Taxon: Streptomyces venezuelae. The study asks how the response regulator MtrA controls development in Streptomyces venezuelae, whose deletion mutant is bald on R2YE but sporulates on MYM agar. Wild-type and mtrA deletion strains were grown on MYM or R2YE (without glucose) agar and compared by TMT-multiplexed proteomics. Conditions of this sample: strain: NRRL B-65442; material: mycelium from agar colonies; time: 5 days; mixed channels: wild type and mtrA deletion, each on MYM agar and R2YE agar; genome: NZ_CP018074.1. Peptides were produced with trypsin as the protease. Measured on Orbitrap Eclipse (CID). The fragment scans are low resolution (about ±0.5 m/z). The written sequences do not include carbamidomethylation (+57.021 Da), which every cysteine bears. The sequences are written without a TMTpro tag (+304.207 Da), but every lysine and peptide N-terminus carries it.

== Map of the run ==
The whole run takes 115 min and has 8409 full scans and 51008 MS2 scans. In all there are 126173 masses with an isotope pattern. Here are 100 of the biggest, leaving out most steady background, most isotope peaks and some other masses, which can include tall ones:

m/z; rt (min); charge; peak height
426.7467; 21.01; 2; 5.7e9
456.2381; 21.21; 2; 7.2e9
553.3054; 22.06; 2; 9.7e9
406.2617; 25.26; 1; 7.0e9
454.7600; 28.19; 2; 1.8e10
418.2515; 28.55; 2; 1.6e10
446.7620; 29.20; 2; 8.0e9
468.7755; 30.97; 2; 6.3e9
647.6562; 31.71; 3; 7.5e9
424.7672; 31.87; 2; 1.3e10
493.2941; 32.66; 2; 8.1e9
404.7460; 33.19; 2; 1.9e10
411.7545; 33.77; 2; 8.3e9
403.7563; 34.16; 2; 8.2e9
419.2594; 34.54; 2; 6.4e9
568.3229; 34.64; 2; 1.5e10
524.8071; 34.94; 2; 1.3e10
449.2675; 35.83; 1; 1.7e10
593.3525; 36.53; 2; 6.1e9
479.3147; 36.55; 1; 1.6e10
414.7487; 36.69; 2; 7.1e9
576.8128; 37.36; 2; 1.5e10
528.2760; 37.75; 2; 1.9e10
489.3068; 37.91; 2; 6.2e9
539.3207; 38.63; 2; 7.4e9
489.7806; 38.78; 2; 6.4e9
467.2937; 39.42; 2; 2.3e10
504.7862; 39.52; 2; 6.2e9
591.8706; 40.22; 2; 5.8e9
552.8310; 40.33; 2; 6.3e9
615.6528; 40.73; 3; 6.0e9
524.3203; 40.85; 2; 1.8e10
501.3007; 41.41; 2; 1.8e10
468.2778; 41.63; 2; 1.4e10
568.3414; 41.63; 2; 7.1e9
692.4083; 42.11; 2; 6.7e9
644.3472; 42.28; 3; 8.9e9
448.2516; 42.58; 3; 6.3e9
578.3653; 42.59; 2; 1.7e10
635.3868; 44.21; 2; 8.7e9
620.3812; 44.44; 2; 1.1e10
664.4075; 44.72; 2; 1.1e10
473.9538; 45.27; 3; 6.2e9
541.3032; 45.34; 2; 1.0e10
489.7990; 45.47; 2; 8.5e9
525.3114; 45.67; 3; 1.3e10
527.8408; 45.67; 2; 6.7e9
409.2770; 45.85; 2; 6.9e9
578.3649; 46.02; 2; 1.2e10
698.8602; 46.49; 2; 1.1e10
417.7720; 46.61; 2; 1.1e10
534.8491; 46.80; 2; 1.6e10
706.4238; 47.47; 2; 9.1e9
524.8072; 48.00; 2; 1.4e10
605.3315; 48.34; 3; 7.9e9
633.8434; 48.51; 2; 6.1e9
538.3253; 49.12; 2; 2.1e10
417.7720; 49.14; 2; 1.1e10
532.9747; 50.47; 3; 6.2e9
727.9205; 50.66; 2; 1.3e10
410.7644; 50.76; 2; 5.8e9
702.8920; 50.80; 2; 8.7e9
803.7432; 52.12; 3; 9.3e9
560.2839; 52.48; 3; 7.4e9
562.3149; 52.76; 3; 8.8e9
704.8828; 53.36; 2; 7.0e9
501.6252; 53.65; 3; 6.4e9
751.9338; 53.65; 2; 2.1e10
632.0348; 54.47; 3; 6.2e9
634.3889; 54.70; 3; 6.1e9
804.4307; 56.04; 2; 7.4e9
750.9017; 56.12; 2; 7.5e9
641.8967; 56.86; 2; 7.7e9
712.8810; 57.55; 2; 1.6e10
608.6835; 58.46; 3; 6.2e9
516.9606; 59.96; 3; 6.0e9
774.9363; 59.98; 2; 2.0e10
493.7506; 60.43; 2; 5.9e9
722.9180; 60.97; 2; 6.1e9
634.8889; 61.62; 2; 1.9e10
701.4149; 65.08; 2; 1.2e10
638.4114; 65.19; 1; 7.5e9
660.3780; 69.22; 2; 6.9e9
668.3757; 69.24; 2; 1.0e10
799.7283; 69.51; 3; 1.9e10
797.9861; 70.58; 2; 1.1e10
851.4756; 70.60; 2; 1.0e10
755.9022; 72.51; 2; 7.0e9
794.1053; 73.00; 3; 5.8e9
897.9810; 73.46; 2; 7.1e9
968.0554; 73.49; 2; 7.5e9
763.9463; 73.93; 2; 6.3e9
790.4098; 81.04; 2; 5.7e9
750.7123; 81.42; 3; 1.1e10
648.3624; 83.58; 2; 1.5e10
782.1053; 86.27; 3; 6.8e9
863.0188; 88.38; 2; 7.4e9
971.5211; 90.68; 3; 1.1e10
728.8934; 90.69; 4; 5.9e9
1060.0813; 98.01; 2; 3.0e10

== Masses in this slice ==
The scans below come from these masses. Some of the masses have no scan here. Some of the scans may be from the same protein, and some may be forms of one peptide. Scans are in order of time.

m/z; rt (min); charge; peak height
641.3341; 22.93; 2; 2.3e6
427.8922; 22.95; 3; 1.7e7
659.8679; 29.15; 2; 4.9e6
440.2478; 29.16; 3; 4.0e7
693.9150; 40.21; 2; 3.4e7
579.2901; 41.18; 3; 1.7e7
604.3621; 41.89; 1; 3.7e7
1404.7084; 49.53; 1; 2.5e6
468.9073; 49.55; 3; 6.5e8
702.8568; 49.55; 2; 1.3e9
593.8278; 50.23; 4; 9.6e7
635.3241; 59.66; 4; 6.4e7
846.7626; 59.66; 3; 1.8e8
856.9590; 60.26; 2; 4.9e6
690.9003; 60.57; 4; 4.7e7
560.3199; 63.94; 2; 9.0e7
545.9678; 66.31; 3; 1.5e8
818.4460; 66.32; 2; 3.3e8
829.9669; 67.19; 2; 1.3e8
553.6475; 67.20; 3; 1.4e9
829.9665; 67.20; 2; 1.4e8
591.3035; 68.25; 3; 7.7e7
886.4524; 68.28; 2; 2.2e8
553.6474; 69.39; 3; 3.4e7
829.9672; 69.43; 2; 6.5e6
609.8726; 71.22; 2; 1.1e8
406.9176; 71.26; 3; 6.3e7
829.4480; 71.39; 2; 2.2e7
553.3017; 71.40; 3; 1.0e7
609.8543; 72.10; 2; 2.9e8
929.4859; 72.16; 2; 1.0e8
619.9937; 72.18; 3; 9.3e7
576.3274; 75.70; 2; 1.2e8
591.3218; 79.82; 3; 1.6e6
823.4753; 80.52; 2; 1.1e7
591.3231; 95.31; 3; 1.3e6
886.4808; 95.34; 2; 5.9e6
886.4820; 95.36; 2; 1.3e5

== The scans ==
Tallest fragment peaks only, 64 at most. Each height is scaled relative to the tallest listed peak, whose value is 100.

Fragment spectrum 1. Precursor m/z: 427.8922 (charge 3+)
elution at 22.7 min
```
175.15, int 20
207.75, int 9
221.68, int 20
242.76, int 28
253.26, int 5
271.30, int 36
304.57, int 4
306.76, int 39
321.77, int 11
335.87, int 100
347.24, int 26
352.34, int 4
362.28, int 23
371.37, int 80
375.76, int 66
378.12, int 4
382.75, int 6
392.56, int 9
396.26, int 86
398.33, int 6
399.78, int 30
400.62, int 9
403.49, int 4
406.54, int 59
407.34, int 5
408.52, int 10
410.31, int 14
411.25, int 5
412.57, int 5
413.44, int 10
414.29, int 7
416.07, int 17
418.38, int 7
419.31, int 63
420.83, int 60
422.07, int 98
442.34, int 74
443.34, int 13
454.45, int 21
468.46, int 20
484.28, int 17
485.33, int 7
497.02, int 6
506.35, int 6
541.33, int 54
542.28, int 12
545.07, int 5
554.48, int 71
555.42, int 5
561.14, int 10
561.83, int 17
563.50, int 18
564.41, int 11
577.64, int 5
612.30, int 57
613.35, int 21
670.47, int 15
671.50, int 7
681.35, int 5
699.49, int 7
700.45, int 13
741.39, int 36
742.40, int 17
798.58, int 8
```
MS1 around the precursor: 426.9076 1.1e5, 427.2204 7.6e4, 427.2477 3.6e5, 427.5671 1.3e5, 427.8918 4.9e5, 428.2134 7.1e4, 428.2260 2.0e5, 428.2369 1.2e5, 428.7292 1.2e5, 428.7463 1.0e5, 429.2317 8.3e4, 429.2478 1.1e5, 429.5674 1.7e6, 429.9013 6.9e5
Interpreted peaks: 335.87: b3++, 422.07: precursor-H2O+++, 371.37: y7++ or b4++, 442.34: b1, 554.48: b8++, 420.83: y8++, 612.30: y6, 541.33: y5, 306.76: y6++, 741.39: y7, 271.30: y5++ or b2++, 399.78: b5++, 242.76: y4++, 347.24: y3, 362.28: b4-H2O++ or y7-H2O++, 613.35: y6 M+1, 468.46: b6++, 175.15: y1, 221.68: b1++, 742.40: y7 M+1, 484.28: y4, 670.47: b3, 443.34: b1 M+1, 542.28: y5 M+1, 798.58: b5, 485.33: y4 M+1, 671.50: b3 M+1, 497.02: b7++
Best hit: HVEAGHGDR (firm, 99%)
Protein: Acetyl-coenzyme A synthetase (acs, A0A5P2AYY8)

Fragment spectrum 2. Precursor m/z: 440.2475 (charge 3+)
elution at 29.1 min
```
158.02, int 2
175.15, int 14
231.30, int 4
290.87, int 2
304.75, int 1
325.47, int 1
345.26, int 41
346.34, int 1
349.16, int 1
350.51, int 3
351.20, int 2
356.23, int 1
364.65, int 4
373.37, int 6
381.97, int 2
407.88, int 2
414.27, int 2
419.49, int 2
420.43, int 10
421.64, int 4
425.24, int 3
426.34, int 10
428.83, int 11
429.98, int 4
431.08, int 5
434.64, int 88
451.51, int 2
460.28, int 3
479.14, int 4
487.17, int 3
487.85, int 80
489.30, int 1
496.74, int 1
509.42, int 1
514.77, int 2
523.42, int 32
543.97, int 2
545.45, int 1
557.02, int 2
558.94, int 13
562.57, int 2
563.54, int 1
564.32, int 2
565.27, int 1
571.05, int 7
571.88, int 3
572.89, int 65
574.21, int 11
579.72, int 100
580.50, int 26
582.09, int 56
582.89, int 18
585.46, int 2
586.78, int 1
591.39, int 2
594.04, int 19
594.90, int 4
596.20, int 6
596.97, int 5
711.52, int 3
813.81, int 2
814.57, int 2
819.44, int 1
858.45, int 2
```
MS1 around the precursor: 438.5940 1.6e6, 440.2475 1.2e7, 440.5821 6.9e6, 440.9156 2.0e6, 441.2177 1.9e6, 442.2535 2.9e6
Interpreted peaks: 434.64: precursor-H2O+++, 487.85: b5++, 572.89: b7++, 345.26: y3, 523.42: b6++, 175.15: y1, 574.21: y5, 373.37: b3++, 460.28: y4, 711.52: y6, 158.02: y1-NH3, 591.39: b2-NH3
Best hit: RFHNDAVR (firm, 99%)
Protein: LemA family protein (DEJ48_32620, A0A5P2C4P0)

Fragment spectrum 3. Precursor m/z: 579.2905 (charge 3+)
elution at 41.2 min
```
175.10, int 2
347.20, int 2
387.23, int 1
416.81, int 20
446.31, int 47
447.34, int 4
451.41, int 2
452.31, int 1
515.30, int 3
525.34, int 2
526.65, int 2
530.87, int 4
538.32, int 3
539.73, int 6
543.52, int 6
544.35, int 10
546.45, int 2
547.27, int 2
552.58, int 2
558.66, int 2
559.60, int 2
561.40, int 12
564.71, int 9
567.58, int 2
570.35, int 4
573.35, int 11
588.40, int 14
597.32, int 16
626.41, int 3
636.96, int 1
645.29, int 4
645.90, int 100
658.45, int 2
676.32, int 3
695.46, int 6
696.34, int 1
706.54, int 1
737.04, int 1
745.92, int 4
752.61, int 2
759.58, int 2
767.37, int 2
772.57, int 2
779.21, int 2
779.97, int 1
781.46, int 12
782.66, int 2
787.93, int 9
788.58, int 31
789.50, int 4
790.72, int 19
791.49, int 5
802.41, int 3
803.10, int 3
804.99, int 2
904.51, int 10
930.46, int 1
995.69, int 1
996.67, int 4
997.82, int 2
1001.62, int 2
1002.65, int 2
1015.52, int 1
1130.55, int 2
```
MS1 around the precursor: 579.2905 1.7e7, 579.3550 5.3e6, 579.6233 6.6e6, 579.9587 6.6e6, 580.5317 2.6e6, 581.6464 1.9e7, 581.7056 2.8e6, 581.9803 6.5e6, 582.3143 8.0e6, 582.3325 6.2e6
Interpreted peaks: 645.90: b8++, 446.31: y4, 416.81: y7++, 597.32: y10-H2O++, 588.40: b7++, 781.46: b11++, 561.40: y5, 573.35: precursor-H2O+++, 544.35: y5-NH3, 904.51: b5, 695.46: b9++, 447.34: y4 M+1, 745.92: b10++, 530.87: b6++, 626.41: b3, 676.32: y6, 658.45: y6-H2O, 347.20: y3
Best hit: GYTYDRDDVTAR (firm, 99%)
Protein: Proteasome subunit alpha (prcA, A0A5P2AXZ0)

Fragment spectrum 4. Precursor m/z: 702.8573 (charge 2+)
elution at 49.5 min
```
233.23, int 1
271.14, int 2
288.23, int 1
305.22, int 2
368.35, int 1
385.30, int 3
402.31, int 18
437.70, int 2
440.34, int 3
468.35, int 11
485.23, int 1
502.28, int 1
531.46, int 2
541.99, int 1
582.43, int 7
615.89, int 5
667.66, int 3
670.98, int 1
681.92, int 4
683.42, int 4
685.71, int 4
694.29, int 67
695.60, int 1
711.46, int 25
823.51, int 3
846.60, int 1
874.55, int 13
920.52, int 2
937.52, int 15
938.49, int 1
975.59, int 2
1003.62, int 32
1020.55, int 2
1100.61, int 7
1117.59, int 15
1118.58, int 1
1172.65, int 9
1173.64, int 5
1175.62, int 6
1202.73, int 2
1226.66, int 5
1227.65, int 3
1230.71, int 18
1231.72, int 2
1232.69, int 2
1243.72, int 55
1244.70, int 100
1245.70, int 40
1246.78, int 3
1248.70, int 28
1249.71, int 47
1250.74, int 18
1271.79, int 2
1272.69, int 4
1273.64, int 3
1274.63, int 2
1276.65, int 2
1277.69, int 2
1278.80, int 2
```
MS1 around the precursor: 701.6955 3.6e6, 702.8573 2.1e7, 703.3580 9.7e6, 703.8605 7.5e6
Interpreted peaks: 1003.62: b5, 711.46: b3, 1230.71: b7, 402.31: y3, 937.52: y7, 1117.59: b6, 874.55: b4, 468.35: b1, 582.43: b2, 1100.61: b6-NH3, 683.42: a3, 440.34: a1, 823.51: y6, 385.30: y3-NH3, 1231.72: b7 M+1, 1118.58: b6 M+1, 938.49: y7 M+1
Best hit: YNEYENLR (firm, 99%)
Protein: Proteasome subunit alpha (prcA, A0A5P2AXZ0)

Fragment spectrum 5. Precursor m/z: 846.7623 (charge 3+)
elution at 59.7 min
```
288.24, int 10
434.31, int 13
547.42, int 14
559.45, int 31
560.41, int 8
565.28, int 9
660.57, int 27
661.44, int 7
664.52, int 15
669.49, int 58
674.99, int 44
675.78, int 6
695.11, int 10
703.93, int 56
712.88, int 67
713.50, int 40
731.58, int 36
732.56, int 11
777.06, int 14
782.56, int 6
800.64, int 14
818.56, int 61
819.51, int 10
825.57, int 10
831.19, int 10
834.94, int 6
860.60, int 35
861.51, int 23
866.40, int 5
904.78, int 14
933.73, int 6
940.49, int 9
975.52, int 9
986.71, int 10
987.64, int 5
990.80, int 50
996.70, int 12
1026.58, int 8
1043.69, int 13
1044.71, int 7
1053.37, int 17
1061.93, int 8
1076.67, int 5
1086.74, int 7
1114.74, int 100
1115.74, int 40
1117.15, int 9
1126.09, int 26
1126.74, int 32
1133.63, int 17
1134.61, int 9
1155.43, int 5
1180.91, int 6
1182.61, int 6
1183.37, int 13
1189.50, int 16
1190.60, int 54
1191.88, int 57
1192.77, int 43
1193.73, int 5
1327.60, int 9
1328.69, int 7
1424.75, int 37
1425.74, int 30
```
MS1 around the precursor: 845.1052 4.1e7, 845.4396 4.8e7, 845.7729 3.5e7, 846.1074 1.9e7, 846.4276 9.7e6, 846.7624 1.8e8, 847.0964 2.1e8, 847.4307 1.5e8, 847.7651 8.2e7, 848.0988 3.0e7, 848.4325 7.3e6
Interpreted peaks: 1114.74: b9, 712.88: y14++, 818.56: b5, 1190.60: y12, 990.80: b18++, 674.99: b11++, 1115.74: b9 M+1, 1424.75: y14, 731.58: b4, 860.60: y8, 559.45: y5, 1425.74: y14 M+1, 660.57: b3, 1126.09: b21++, 861.51: y8 M+1, 1133.63: y11, 1053.37: y22++, 664.52: y13++, 777.06: y16++, 904.78: y19++, 800.64: b5-H2O, 547.42: b2, 1043.69: b8, 434.31: b1, 996.70: y21++, 732.56: b4 M+1, 819.51: b5 M+1, 986.71: b7, 831.19: b15-H2O++, 288.24: y2, 1327.60: y13, 975.52: y9, 1117.15: b21-H2O++, 1134.61: y11 M+1, 560.41: y5 M+1, 1061.93: b20++, 661.44: b3 M+1, 1328.69: y13 M+1, 1044.71: b8 M+1, 1086.74: a9, 1182.61: b22++, 782.56: b14++, 1076.67: y10
Best hit: ELLASPAGAPHGGTDGEDAAELR (firm, 99%)
Protein: CmlH (Q9F848)

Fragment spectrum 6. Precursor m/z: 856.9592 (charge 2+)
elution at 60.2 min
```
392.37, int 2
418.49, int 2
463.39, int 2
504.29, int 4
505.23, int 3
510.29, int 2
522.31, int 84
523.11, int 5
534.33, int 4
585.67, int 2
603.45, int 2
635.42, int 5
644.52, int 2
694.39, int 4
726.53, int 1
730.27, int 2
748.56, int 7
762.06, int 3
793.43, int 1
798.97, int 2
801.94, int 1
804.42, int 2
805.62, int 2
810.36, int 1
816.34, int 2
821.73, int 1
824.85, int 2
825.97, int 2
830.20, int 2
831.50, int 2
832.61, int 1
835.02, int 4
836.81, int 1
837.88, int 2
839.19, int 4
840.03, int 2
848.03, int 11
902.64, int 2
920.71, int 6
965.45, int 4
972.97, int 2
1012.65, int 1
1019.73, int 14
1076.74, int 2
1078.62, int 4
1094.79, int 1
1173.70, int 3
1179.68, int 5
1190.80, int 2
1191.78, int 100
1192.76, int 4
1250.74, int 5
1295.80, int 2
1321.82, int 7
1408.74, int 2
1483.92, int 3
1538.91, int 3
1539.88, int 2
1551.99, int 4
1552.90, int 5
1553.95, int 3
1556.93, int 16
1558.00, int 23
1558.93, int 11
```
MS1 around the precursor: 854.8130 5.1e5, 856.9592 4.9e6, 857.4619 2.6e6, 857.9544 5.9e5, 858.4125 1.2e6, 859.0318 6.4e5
Interpreted peaks: 1191.78: b10, 522.31: y4, 1019.73: b8, 848.03: precursor-H2O++, 1321.82: y13, 748.56: b5, 920.71: b7, 635.42: b4, 1250.74: y12, 1179.68: y11, 965.45: y9, 1192.76: b10 M+1, 694.39: y6, 1078.62: y10, 504.29: y4-H2O, 534.33: b3, 1173.70: b10-H2O, 1538.91: b13, 392.37: b1, 463.39: b2, 1076.74: b9, 902.64: b7-H2O, 1539.88: b13 M+1
Best hit: SAATLTAVGDPYSR (firm, 99%)
Protein: CmlH (Q9F848)

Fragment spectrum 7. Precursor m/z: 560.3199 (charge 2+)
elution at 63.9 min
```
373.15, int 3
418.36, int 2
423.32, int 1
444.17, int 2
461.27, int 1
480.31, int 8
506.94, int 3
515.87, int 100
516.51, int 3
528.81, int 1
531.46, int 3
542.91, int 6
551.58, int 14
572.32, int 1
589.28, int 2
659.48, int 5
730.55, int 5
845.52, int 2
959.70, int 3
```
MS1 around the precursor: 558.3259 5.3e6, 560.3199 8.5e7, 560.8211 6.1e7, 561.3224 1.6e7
Interpreted peaks: 551.58: precursor-H2O++, 730.55: b4, 659.48: b3, 531.46: b2, 373.15: y4-NH3, 959.70: b6, 845.52: b5, 418.36: b1, 572.32: y6-NH3
Best hit: LLQADNAA (firm, 99%)
Protein: Proteasome subunit alpha (prcA, A0A5P2AXZ0)

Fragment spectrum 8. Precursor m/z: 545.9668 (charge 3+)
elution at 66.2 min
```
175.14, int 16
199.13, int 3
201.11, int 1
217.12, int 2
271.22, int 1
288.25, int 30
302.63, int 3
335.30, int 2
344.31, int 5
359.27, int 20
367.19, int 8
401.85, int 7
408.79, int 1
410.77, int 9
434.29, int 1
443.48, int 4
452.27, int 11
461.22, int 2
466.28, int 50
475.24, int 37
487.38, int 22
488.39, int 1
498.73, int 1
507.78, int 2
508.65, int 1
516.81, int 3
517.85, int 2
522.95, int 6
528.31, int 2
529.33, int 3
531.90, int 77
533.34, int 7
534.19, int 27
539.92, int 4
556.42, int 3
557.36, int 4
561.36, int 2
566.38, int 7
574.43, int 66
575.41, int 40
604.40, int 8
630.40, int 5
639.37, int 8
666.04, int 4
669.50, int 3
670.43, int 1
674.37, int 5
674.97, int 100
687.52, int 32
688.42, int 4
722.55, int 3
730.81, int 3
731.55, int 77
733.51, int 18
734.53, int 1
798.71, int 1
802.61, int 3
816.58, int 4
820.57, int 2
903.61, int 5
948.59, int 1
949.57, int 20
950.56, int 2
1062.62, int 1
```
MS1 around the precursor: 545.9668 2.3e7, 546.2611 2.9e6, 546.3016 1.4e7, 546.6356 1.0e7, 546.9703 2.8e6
Interpreted peaks: 674.97: b10++, 531.90: b7++, 731.55: b11++, 574.43: y5, 466.28: b6-H2O++, 475.24: b6++, 687.52: y6, 288.25: y2, 487.38: y4, 359.27: y3, 949.57: b6, 733.51: b4, 175.14: y1, 452.27: y8++, 410.77: b5++, 367.19: b4++, 639.37: b9++, 604.40: b3, 566.38: b8-H2O++, 533.34: b2, 522.95: b7-H2O++, 344.31: y6++, 630.40: b9-H2O++, 903.61: y8, 816.58: y7, 688.42: y6 M+1, 666.04: b10-H2O++, 443.48: y8-H2O++, 557.36: y5-NH3, 722.55: b11-H2O++, 669.50: y6-H2O, 516.81: y9++, 556.42: y5-H2O, 950.56: b6 M+1, 507.78: y9-H2O++, 820.57: b5, 734.53: b4 M+1, 670.43: y6-H2O M+1, 488.39: y4 M+1, 434.29: b1, 1062.62: b7
Best hit: EVAESELSQALR (firm, 99%)
Protein: LemA family protein (DEJ48_32620, A0A5P2C4P0)

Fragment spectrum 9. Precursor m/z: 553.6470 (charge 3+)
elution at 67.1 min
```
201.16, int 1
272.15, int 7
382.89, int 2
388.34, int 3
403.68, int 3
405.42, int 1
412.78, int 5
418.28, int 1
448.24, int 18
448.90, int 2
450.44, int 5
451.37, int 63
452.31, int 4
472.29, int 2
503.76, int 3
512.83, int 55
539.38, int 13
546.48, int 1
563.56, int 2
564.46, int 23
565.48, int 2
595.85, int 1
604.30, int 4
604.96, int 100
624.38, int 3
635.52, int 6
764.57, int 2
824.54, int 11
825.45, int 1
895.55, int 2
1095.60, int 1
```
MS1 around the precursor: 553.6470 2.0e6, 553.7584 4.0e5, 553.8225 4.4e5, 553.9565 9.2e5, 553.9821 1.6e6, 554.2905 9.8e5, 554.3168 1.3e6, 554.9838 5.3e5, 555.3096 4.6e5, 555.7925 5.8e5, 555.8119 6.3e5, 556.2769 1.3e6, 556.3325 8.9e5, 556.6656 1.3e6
Interpreted peaks: 604.96: b9++, 451.37: y1, 512.83: b7++, 564.46: y2, 448.24: b6++, 539.38: b8-H2O++, 824.54: b5, 635.52: y3, 412.78: b5++, 452.31: y1 M+1, 624.38: b3, 503.76: b7-H2O++, 895.55: b6, 764.57: y4, 565.48: y2 M+1, 1095.60: b8, 825.45: b5 M+1
Best hit: DGM(+15.99)SLAEALK (firm, 99%)
Protein: Proteasome subunit alpha (prcA, A0A5P2AXZ0)

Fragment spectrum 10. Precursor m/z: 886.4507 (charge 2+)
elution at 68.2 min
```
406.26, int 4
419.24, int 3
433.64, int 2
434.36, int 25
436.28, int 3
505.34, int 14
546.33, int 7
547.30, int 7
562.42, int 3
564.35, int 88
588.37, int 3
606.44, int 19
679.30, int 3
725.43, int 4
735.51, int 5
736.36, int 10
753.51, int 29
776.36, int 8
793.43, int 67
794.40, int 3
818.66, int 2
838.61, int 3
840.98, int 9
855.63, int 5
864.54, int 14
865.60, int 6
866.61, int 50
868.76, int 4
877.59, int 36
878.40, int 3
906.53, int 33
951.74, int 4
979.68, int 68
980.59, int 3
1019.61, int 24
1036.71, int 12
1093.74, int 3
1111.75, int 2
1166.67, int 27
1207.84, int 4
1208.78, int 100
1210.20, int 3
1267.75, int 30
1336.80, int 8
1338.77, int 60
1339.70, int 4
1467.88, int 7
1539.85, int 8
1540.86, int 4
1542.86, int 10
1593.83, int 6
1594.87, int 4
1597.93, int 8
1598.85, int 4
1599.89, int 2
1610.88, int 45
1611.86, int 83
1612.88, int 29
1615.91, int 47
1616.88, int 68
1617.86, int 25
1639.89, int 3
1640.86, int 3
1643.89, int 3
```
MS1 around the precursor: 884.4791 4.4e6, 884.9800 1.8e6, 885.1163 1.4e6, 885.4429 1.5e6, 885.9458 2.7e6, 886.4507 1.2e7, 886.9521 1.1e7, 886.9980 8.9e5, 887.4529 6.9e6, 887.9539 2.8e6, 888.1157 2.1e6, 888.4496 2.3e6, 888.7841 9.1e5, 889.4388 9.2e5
Interpreted peaks: 1208.78: b9, 564.35: y4, 979.68: b6, 793.43: y7, 1338.77: y12, 866.61: b5, 877.59: precursor-H2O++, 906.53: y8, 1267.75: y11, 753.51: b4, 1166.67: y10, 434.36: b1, 1019.61: y9, 606.44: b3, 505.34: b2, 1036.71: b7, 736.36: y6, 776.36: y7-NH3, 1597.93: b12, 1336.80: b10, 546.33: y4-H2O, 735.51: b4-H2O, 406.26: a1, 1598.85: b12 M+1, 725.43: a4, 1339.70: y12 M+1, 951.74: a6, 1093.74: b8, 794.40: y7 M+1, 838.61: a5, 679.30: y5, 436.28: y3, 980.59: b6 M+1, 588.37: b3-H2O, 419.24: y3-NH3
Best hit: EATFLIGGDQCTR (firm, 99%)
Protein: Lipoyl synthase (lipA, A0A5P2AWP0)

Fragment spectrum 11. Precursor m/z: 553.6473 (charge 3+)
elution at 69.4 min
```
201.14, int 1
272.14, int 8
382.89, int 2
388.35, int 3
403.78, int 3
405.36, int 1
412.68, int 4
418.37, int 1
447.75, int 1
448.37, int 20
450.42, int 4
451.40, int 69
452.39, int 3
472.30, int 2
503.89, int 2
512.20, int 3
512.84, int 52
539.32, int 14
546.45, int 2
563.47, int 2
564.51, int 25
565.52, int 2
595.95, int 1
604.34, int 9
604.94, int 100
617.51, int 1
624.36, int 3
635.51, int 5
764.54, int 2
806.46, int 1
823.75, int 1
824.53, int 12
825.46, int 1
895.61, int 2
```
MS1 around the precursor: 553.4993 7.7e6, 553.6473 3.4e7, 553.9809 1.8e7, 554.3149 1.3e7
The same precursor as scan 9, but 2 min later. The peaks in common include scan 9's b5++, b6++, b7++, b9++, y1, y2, y3 and y4.
Interpreted peaks: 604.94: b9++, 451.40: y1, 512.84: b7++, 564.51: y2, 448.37: b6++, 539.32: b8-H2O++, 824.53: b5, 635.51: y3, 412.68: b5++, 452.39: y1 M+1, 403.78: b5-H2O++, 624.36: b3, 503.89: b7-H2O++, 764.54: y4, 565.52: y2 M+1, 825.46: b5 M+1
Best hit: DGM(+15.99)SLAEALK (firm, 99%)
Protein: Proteasome subunit alpha (prcA, A0A5P2AXZ0)

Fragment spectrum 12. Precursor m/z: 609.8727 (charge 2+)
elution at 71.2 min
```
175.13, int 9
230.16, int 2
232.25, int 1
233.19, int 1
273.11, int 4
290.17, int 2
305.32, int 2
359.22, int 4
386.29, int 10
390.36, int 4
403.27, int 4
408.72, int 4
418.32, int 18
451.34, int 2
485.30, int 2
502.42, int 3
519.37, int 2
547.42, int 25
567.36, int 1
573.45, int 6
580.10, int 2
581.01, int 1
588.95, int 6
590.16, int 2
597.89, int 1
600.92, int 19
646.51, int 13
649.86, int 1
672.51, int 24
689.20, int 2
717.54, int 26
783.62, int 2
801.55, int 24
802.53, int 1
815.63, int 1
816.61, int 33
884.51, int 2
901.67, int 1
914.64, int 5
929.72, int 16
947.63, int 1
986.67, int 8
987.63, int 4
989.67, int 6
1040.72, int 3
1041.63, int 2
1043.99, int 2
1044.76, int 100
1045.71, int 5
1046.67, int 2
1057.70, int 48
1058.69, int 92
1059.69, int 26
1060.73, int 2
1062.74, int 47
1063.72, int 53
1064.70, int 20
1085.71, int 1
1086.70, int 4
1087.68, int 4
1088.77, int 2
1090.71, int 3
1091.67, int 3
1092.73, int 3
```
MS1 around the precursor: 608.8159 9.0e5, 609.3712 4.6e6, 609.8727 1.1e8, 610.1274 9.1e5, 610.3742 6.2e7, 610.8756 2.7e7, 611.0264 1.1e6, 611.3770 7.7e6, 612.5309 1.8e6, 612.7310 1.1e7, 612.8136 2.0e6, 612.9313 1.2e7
Interpreted peaks: 1044.76: b7, 816.61: b5, 717.54: b4, 547.42: b2, 801.55: y7, 672.51: y6, 600.92: precursor-H2O++, 418.32: b1, 929.72: b6, 646.51: b3, 386.29: y3-NH3, 175.13: y1, 573.45: y5, 1045.71: b7 M+1, 390.36: a1, 403.27: y3, 502.42: y4, 290.17: y2, 802.53: y7 M+1
Best hit: LEVAVLDR (firm, 99%)
Protein: Proteasome subunit alpha (prcA, A0A5P2AXZ0)

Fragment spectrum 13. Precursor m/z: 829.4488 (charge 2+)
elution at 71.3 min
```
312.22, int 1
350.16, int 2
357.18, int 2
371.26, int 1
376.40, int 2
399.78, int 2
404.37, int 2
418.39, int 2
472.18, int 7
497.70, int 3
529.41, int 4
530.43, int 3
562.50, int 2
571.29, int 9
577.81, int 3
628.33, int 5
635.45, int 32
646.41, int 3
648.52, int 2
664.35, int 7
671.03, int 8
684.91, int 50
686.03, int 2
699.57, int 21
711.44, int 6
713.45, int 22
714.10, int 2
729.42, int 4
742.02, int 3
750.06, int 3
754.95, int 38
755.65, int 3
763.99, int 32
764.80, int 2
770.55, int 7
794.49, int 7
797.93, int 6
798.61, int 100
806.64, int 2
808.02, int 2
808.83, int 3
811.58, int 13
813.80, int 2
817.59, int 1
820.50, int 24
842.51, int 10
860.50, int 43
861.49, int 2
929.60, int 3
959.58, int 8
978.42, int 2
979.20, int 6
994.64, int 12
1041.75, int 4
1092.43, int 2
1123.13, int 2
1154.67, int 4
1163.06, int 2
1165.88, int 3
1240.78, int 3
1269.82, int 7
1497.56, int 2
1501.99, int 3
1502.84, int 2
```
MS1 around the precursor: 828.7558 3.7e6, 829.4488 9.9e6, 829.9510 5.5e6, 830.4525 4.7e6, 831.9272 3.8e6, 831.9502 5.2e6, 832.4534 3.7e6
Interpreted peaks: 798.61: b5, 684.91: b10++, 860.50: y8, 754.95: b12-H2O++, 763.99: b12++, 635.45: b9++, 820.50: precursor-H2O++, 713.45: b11++, 699.57: b4, 994.64: b7, 842.51: y8-H2O, 959.58: y9, 1269.82: b9, 770.55: a5, 664.35: y6, 1154.67: b8, 1240.78: y12, 646.41: y6-H2O, 418.39: b1, 861.49: y8 M+1
Best hit: LSGHVPVCDVGTL (firm, 99%)
Protein: CmlH (Q9F848)

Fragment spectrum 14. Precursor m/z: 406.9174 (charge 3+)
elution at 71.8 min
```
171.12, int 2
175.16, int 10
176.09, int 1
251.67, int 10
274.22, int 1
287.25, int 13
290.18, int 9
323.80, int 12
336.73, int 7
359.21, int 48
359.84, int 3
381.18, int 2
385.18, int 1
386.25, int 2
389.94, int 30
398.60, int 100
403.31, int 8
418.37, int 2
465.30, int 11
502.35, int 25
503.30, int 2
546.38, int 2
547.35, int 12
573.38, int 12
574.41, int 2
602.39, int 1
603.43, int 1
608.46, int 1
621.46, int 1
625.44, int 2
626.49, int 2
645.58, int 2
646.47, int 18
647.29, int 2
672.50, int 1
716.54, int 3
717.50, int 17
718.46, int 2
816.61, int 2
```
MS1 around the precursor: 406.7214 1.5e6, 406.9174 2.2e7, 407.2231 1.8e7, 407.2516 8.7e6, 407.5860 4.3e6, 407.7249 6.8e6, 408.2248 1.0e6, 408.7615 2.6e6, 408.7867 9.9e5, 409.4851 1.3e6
Same neutral mass as scan 12, at another charge. Recurring here: scan 12's b2, b3, b4, y1, y2, y3, y4 and y5.
Interpreted peaks: 359.21: b4++, 502.35: y4, 646.47: b3, 717.50: b4, 287.25: y5++, 323.80: b3++, 573.38: y5, 547.35: b2, 465.30: b6++, 175.16: y1, 251.67: y4++, 290.18: y2, 403.31: y3, 336.73: y6++, 718.46: b4 M+1, 503.30: y4 M+1, 647.29: b3 M+1, 574.41: y5 M+1
Best hit: LEVAVLDR (firm, 99%)
Protein: Proteasome subunit alpha (prcA, A0A5P2AXZ0)

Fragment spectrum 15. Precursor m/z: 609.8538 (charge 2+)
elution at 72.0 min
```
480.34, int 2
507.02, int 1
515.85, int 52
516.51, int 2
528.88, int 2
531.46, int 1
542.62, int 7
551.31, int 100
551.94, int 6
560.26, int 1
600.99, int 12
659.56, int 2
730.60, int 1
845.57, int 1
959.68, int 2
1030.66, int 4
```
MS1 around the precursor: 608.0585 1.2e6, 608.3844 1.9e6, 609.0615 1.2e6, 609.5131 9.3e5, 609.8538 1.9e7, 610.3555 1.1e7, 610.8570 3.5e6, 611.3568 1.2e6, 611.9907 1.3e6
Against scan 7, this peptide measures about 99.07 Da heavier. Recurring here: scan 7's b2, b3, b4 and b5.
Interpreted peaks: 600.99: precursor-H2O++, 1030.66: b7, 659.56: b3, 845.57: b5, 730.60: b4, 531.46: b2
Best hit: LLQADNAAV (good, 90%)
Protein: Proteasome subunit alpha (prcA, A0A5P2AXZ0)

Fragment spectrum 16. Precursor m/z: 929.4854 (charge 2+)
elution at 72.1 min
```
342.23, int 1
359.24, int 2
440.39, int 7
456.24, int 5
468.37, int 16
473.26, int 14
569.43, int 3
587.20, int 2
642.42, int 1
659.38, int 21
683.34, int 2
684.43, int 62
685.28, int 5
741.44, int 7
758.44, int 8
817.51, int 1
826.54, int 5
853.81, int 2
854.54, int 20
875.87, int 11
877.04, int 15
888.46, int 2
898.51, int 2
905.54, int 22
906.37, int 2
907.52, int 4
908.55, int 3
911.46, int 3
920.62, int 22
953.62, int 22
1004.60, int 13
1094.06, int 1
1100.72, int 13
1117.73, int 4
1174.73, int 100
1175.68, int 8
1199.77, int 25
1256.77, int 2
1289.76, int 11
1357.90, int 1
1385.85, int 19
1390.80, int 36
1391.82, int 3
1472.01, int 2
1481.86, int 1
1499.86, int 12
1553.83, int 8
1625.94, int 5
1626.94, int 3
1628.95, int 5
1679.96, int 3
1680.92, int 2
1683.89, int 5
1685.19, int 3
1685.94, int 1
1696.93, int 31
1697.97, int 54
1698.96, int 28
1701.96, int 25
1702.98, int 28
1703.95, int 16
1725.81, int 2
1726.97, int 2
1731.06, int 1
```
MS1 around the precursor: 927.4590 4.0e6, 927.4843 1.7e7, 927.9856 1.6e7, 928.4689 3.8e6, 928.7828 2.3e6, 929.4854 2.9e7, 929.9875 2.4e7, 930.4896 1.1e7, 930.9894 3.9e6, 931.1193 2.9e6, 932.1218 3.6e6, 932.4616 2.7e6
Interpreted peaks: 1174.73: y11, 684.43: b3, 1390.80: y13, 1199.77: b8, 953.62: b6, 920.62: precursor-H2O++, 905.54: y8, 659.38: y6, 854.54: b5, 1385.85: b10, 468.37: b1, 473.26: y4, 1004.60: y9, 1100.72: b7, 1499.86: b11, 1289.76: y12, 758.44: y7, 1175.68: y11 M+1, 440.39: a1, 1683.89: b13, 456.24: y4-NH3, 685.28: b3 M+1, 826.54: a5, 1117.73: y10, 569.43: b2, 1391.82: y13 M+1, 359.24: y3, 906.37: y8 M+1, 1256.77: b9, 888.46: y8-NH3, 342.23: y3-NH3, 1481.86: b11-H2O
Best hit: YTDGIVFVGENPSR (firm, 99%)
Protein: Proteasome subunit alpha (prcA, A0A5P2AXZ0)

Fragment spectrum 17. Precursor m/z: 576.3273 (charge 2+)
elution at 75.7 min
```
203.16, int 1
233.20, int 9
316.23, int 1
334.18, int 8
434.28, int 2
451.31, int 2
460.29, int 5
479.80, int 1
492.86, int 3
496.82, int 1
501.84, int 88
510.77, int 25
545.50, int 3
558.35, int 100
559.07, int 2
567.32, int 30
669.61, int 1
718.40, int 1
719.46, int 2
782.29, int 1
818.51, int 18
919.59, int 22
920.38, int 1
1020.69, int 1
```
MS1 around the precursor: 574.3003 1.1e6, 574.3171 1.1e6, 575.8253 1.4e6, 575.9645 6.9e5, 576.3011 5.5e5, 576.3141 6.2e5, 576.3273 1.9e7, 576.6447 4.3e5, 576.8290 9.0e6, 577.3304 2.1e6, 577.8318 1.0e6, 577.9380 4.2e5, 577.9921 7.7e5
Interpreted peaks: 567.32: precursor-H2O++, 919.59: b6, 818.51: b5, 233.20: y2, 334.18: y3, 434.28: b1, 719.46: b4, 1020.69: b7
Best hit: ELGDVTTL (firm, 99%)
Protein: Acetyl-coenzyme A synthetase (acs, A0A5P2AYY8)

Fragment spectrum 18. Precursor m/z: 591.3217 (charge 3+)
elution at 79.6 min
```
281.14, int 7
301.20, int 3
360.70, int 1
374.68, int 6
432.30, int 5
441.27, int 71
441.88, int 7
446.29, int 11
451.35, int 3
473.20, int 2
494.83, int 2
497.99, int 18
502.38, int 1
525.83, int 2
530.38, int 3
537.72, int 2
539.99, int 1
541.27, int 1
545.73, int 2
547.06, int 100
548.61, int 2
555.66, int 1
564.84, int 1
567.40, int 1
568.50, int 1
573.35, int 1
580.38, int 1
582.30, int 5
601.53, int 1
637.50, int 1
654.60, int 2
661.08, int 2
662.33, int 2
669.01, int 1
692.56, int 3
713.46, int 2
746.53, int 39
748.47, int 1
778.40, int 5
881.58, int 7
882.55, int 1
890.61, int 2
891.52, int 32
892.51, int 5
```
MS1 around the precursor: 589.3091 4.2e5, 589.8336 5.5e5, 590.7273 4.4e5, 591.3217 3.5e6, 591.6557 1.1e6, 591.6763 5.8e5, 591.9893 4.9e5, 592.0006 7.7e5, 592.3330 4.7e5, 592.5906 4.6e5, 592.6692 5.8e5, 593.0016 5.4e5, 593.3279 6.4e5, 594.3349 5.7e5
Interpreted peaks: 441.27: y5++, 746.53: b8++, 891.52: b5, 497.99: y6++, 446.29: b5++, 281.14: y2, 881.58: y5, 778.40: b4, 892.51: b5 M+1, 432.30: y5-H2O++, 494.83: b6++, 882.55: y5 M+1
Best hit: WGDDIPAKFD (firm, 99%)
Protein: Acetyl-coenzyme A synthetase (acs, A0A5P2AYY8)

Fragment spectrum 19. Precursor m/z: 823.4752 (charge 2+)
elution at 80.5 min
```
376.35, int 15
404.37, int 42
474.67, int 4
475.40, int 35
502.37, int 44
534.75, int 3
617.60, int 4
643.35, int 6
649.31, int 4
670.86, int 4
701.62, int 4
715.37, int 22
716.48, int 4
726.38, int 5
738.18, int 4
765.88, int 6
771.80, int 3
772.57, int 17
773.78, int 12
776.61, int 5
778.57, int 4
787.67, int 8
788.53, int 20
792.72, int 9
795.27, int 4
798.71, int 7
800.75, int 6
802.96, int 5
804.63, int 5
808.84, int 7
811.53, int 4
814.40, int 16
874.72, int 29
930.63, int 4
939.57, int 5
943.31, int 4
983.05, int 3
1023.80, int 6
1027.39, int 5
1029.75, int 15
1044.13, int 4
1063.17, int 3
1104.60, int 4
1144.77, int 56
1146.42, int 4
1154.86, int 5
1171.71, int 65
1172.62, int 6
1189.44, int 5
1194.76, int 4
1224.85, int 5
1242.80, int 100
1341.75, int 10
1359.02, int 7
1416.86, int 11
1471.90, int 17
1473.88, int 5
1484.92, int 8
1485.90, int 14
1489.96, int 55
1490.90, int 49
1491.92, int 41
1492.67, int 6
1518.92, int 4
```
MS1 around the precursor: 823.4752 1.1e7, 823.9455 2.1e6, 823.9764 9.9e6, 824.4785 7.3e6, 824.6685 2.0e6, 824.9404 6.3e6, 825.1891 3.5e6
Interpreted peaks: 1242.80: y12, 1171.71: y11, 1144.77: b9, 502.37: y4, 404.37: b1, 475.40: b2, 874.72: y8, 1471.90: b12, 772.57: b5, 814.40: precursor-H2O++, 376.35: a1, 1029.75: b8, 787.67: y7, 1172.62: y11 M+1, 1224.85: y12-H2O, 930.63: b7, 617.60: y5
Best hit: VAPAESAVDTLLR (firm, 99%)
Protein: CmlH (Q9F848)

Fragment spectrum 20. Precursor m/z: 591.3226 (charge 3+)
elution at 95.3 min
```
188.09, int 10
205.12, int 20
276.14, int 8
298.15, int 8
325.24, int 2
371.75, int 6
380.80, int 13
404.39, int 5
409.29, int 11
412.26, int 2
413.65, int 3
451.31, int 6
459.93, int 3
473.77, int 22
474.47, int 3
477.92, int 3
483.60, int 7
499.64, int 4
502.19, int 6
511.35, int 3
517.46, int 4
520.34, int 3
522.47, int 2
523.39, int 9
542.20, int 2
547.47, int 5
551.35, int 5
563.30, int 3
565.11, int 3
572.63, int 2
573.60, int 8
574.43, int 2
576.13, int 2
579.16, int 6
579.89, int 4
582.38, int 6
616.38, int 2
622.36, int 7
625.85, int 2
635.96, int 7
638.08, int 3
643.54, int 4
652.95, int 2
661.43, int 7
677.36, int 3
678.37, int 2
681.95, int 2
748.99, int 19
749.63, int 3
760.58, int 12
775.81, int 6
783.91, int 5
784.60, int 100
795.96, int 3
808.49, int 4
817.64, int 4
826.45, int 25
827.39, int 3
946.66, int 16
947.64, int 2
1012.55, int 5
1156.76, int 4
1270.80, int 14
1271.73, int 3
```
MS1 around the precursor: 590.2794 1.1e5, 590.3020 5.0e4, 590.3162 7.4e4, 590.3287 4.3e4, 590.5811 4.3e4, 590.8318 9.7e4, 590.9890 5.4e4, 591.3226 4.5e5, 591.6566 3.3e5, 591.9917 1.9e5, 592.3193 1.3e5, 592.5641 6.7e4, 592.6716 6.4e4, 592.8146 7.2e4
Interpreted peaks: 784.60: b13++, 826.45: y7, 473.77: b7++, 205.12: y1, 748.99: b12++, 946.66: b7, 1270.80: b10, 380.80: b5++, 760.58: b5, 409.29: b6++, 188.09: y1-NH3, 276.14: y2, 635.96: b10++, 661.43: b4, 502.19: y4, 404.39: b1, 1012.55: y9, 1156.76: b9, 517.46: b2, 817.64: b6, 827.39: y7 M+1, 1271.73: b10 M+1, 616.38: y5, 947.64: b7 M+1, 522.47: b8++
Best hit: VLGSVGEPINPEAW (firm, 99%)
Protein: Acetyl-coenzyme A synthetase (acs, A0A5P2AYY8)

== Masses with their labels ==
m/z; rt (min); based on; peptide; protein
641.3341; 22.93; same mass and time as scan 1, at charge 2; HVEAGHGDR; acs
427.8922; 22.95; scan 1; HVEAGHGDR; acs
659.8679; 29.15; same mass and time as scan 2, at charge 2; RFHNDAVR; LemA family protein (A0A5P2C4P0)
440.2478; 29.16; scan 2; RFHNDAVR; LemA family protein (A0A5P2C4P0)
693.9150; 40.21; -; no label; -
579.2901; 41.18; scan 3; GYTYDRDDVTAR; prcA
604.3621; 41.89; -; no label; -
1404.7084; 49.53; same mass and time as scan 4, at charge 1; YNEYENLR; prcA
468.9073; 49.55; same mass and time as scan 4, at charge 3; YNEYENLR; prcA
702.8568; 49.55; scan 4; YNEYENLR; prcA
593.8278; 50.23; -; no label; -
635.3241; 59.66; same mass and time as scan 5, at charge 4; ELLASPAGAPHGGTDGEDAAELR; CmlH (Q9F848)
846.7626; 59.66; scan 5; ELLASPAGAPHGGTDGEDAAELR; CmlH (Q9F848)
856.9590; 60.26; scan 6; SAATLTAVGDPYSR; CmlH (Q9F848)
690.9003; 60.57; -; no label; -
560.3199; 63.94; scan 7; LLQADNAA; prcA
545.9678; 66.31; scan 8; EVAESELSQALR; LemA family protein (A0A5P2C4P0)
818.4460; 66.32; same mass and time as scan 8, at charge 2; EVAESELSQALR; LemA family protein (A0A5P2C4P0)
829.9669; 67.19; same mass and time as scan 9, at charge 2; DGM(+15.99)SLAEALK; prcA
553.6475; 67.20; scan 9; DGM(+15.99)SLAEALK; prcA
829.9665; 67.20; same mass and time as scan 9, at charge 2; DGM(+15.99)SLAEALK; prcA
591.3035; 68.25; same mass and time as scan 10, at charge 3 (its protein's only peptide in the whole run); EATFLIGGDQCTR; lipA (rests on one peptide)
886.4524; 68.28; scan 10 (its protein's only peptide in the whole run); EATFLIGGDQCTR; lipA (rests on one peptide)
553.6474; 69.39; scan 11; DGM(+15.99)SLAEALK; prcA
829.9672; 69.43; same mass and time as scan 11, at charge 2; DGM(+15.99)SLAEALK; prcA
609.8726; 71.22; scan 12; LEVAVLDR; prcA
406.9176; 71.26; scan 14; LEVAVLDR; prcA
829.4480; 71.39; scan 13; LSGHVPVCDVGTL; CmlH (Q9F848)
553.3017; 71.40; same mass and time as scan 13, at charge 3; LSGHVPVCDVGTL; CmlH (Q9F848)
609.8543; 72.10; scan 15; LLQADNAAV; prcA
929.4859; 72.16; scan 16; YTDGIVFVGENPSR; prcA
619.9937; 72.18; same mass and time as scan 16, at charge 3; YTDGIVFVGENPSR; prcA
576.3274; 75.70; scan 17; ELGDVTTL; acs
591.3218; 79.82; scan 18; WGDDIPAKFD; acs
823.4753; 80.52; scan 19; VAPAESAVDTLLR; CmlH (Q9F848)
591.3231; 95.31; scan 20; VLGSVGEPINPEAW; acs
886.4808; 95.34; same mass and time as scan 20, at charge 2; VLGSVGEPINPEAW; acs
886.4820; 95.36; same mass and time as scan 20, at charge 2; VLGSVGEPINPEAW; acs

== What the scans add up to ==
- Scans 1, 17, 18 and 20: 4 peptides of Acetyl-coenzyme A synthetase (acs, A0A5P2AYY8). These scans cover residues 87-95, 368-377, 383-396 and 624-631 of its 651 residues.
- Scans 2 and 8: 2 peptides of LemA family protein (DEJ48_32620, A0A5P2C4P0). These scans cover residues 84-95 and 132-139 of its 181 residues.
- Scans 3, 4, 7, 9, 11, 12, 14, 15 and 16: 7 peptides of Proteasome subunit alpha (prcA, A0A5P2AXZ0). These scans cover residues 35-48, 68-75, 86-97, 172-181, 203-210 and 229-237 of its 250 residues.
- Scans 5, 6, 13 and 19: 4 peptides of CmlH (Q9F848). These scans cover residues 476-498, 569-581, 747-760 and 819-831 of its 968 residues.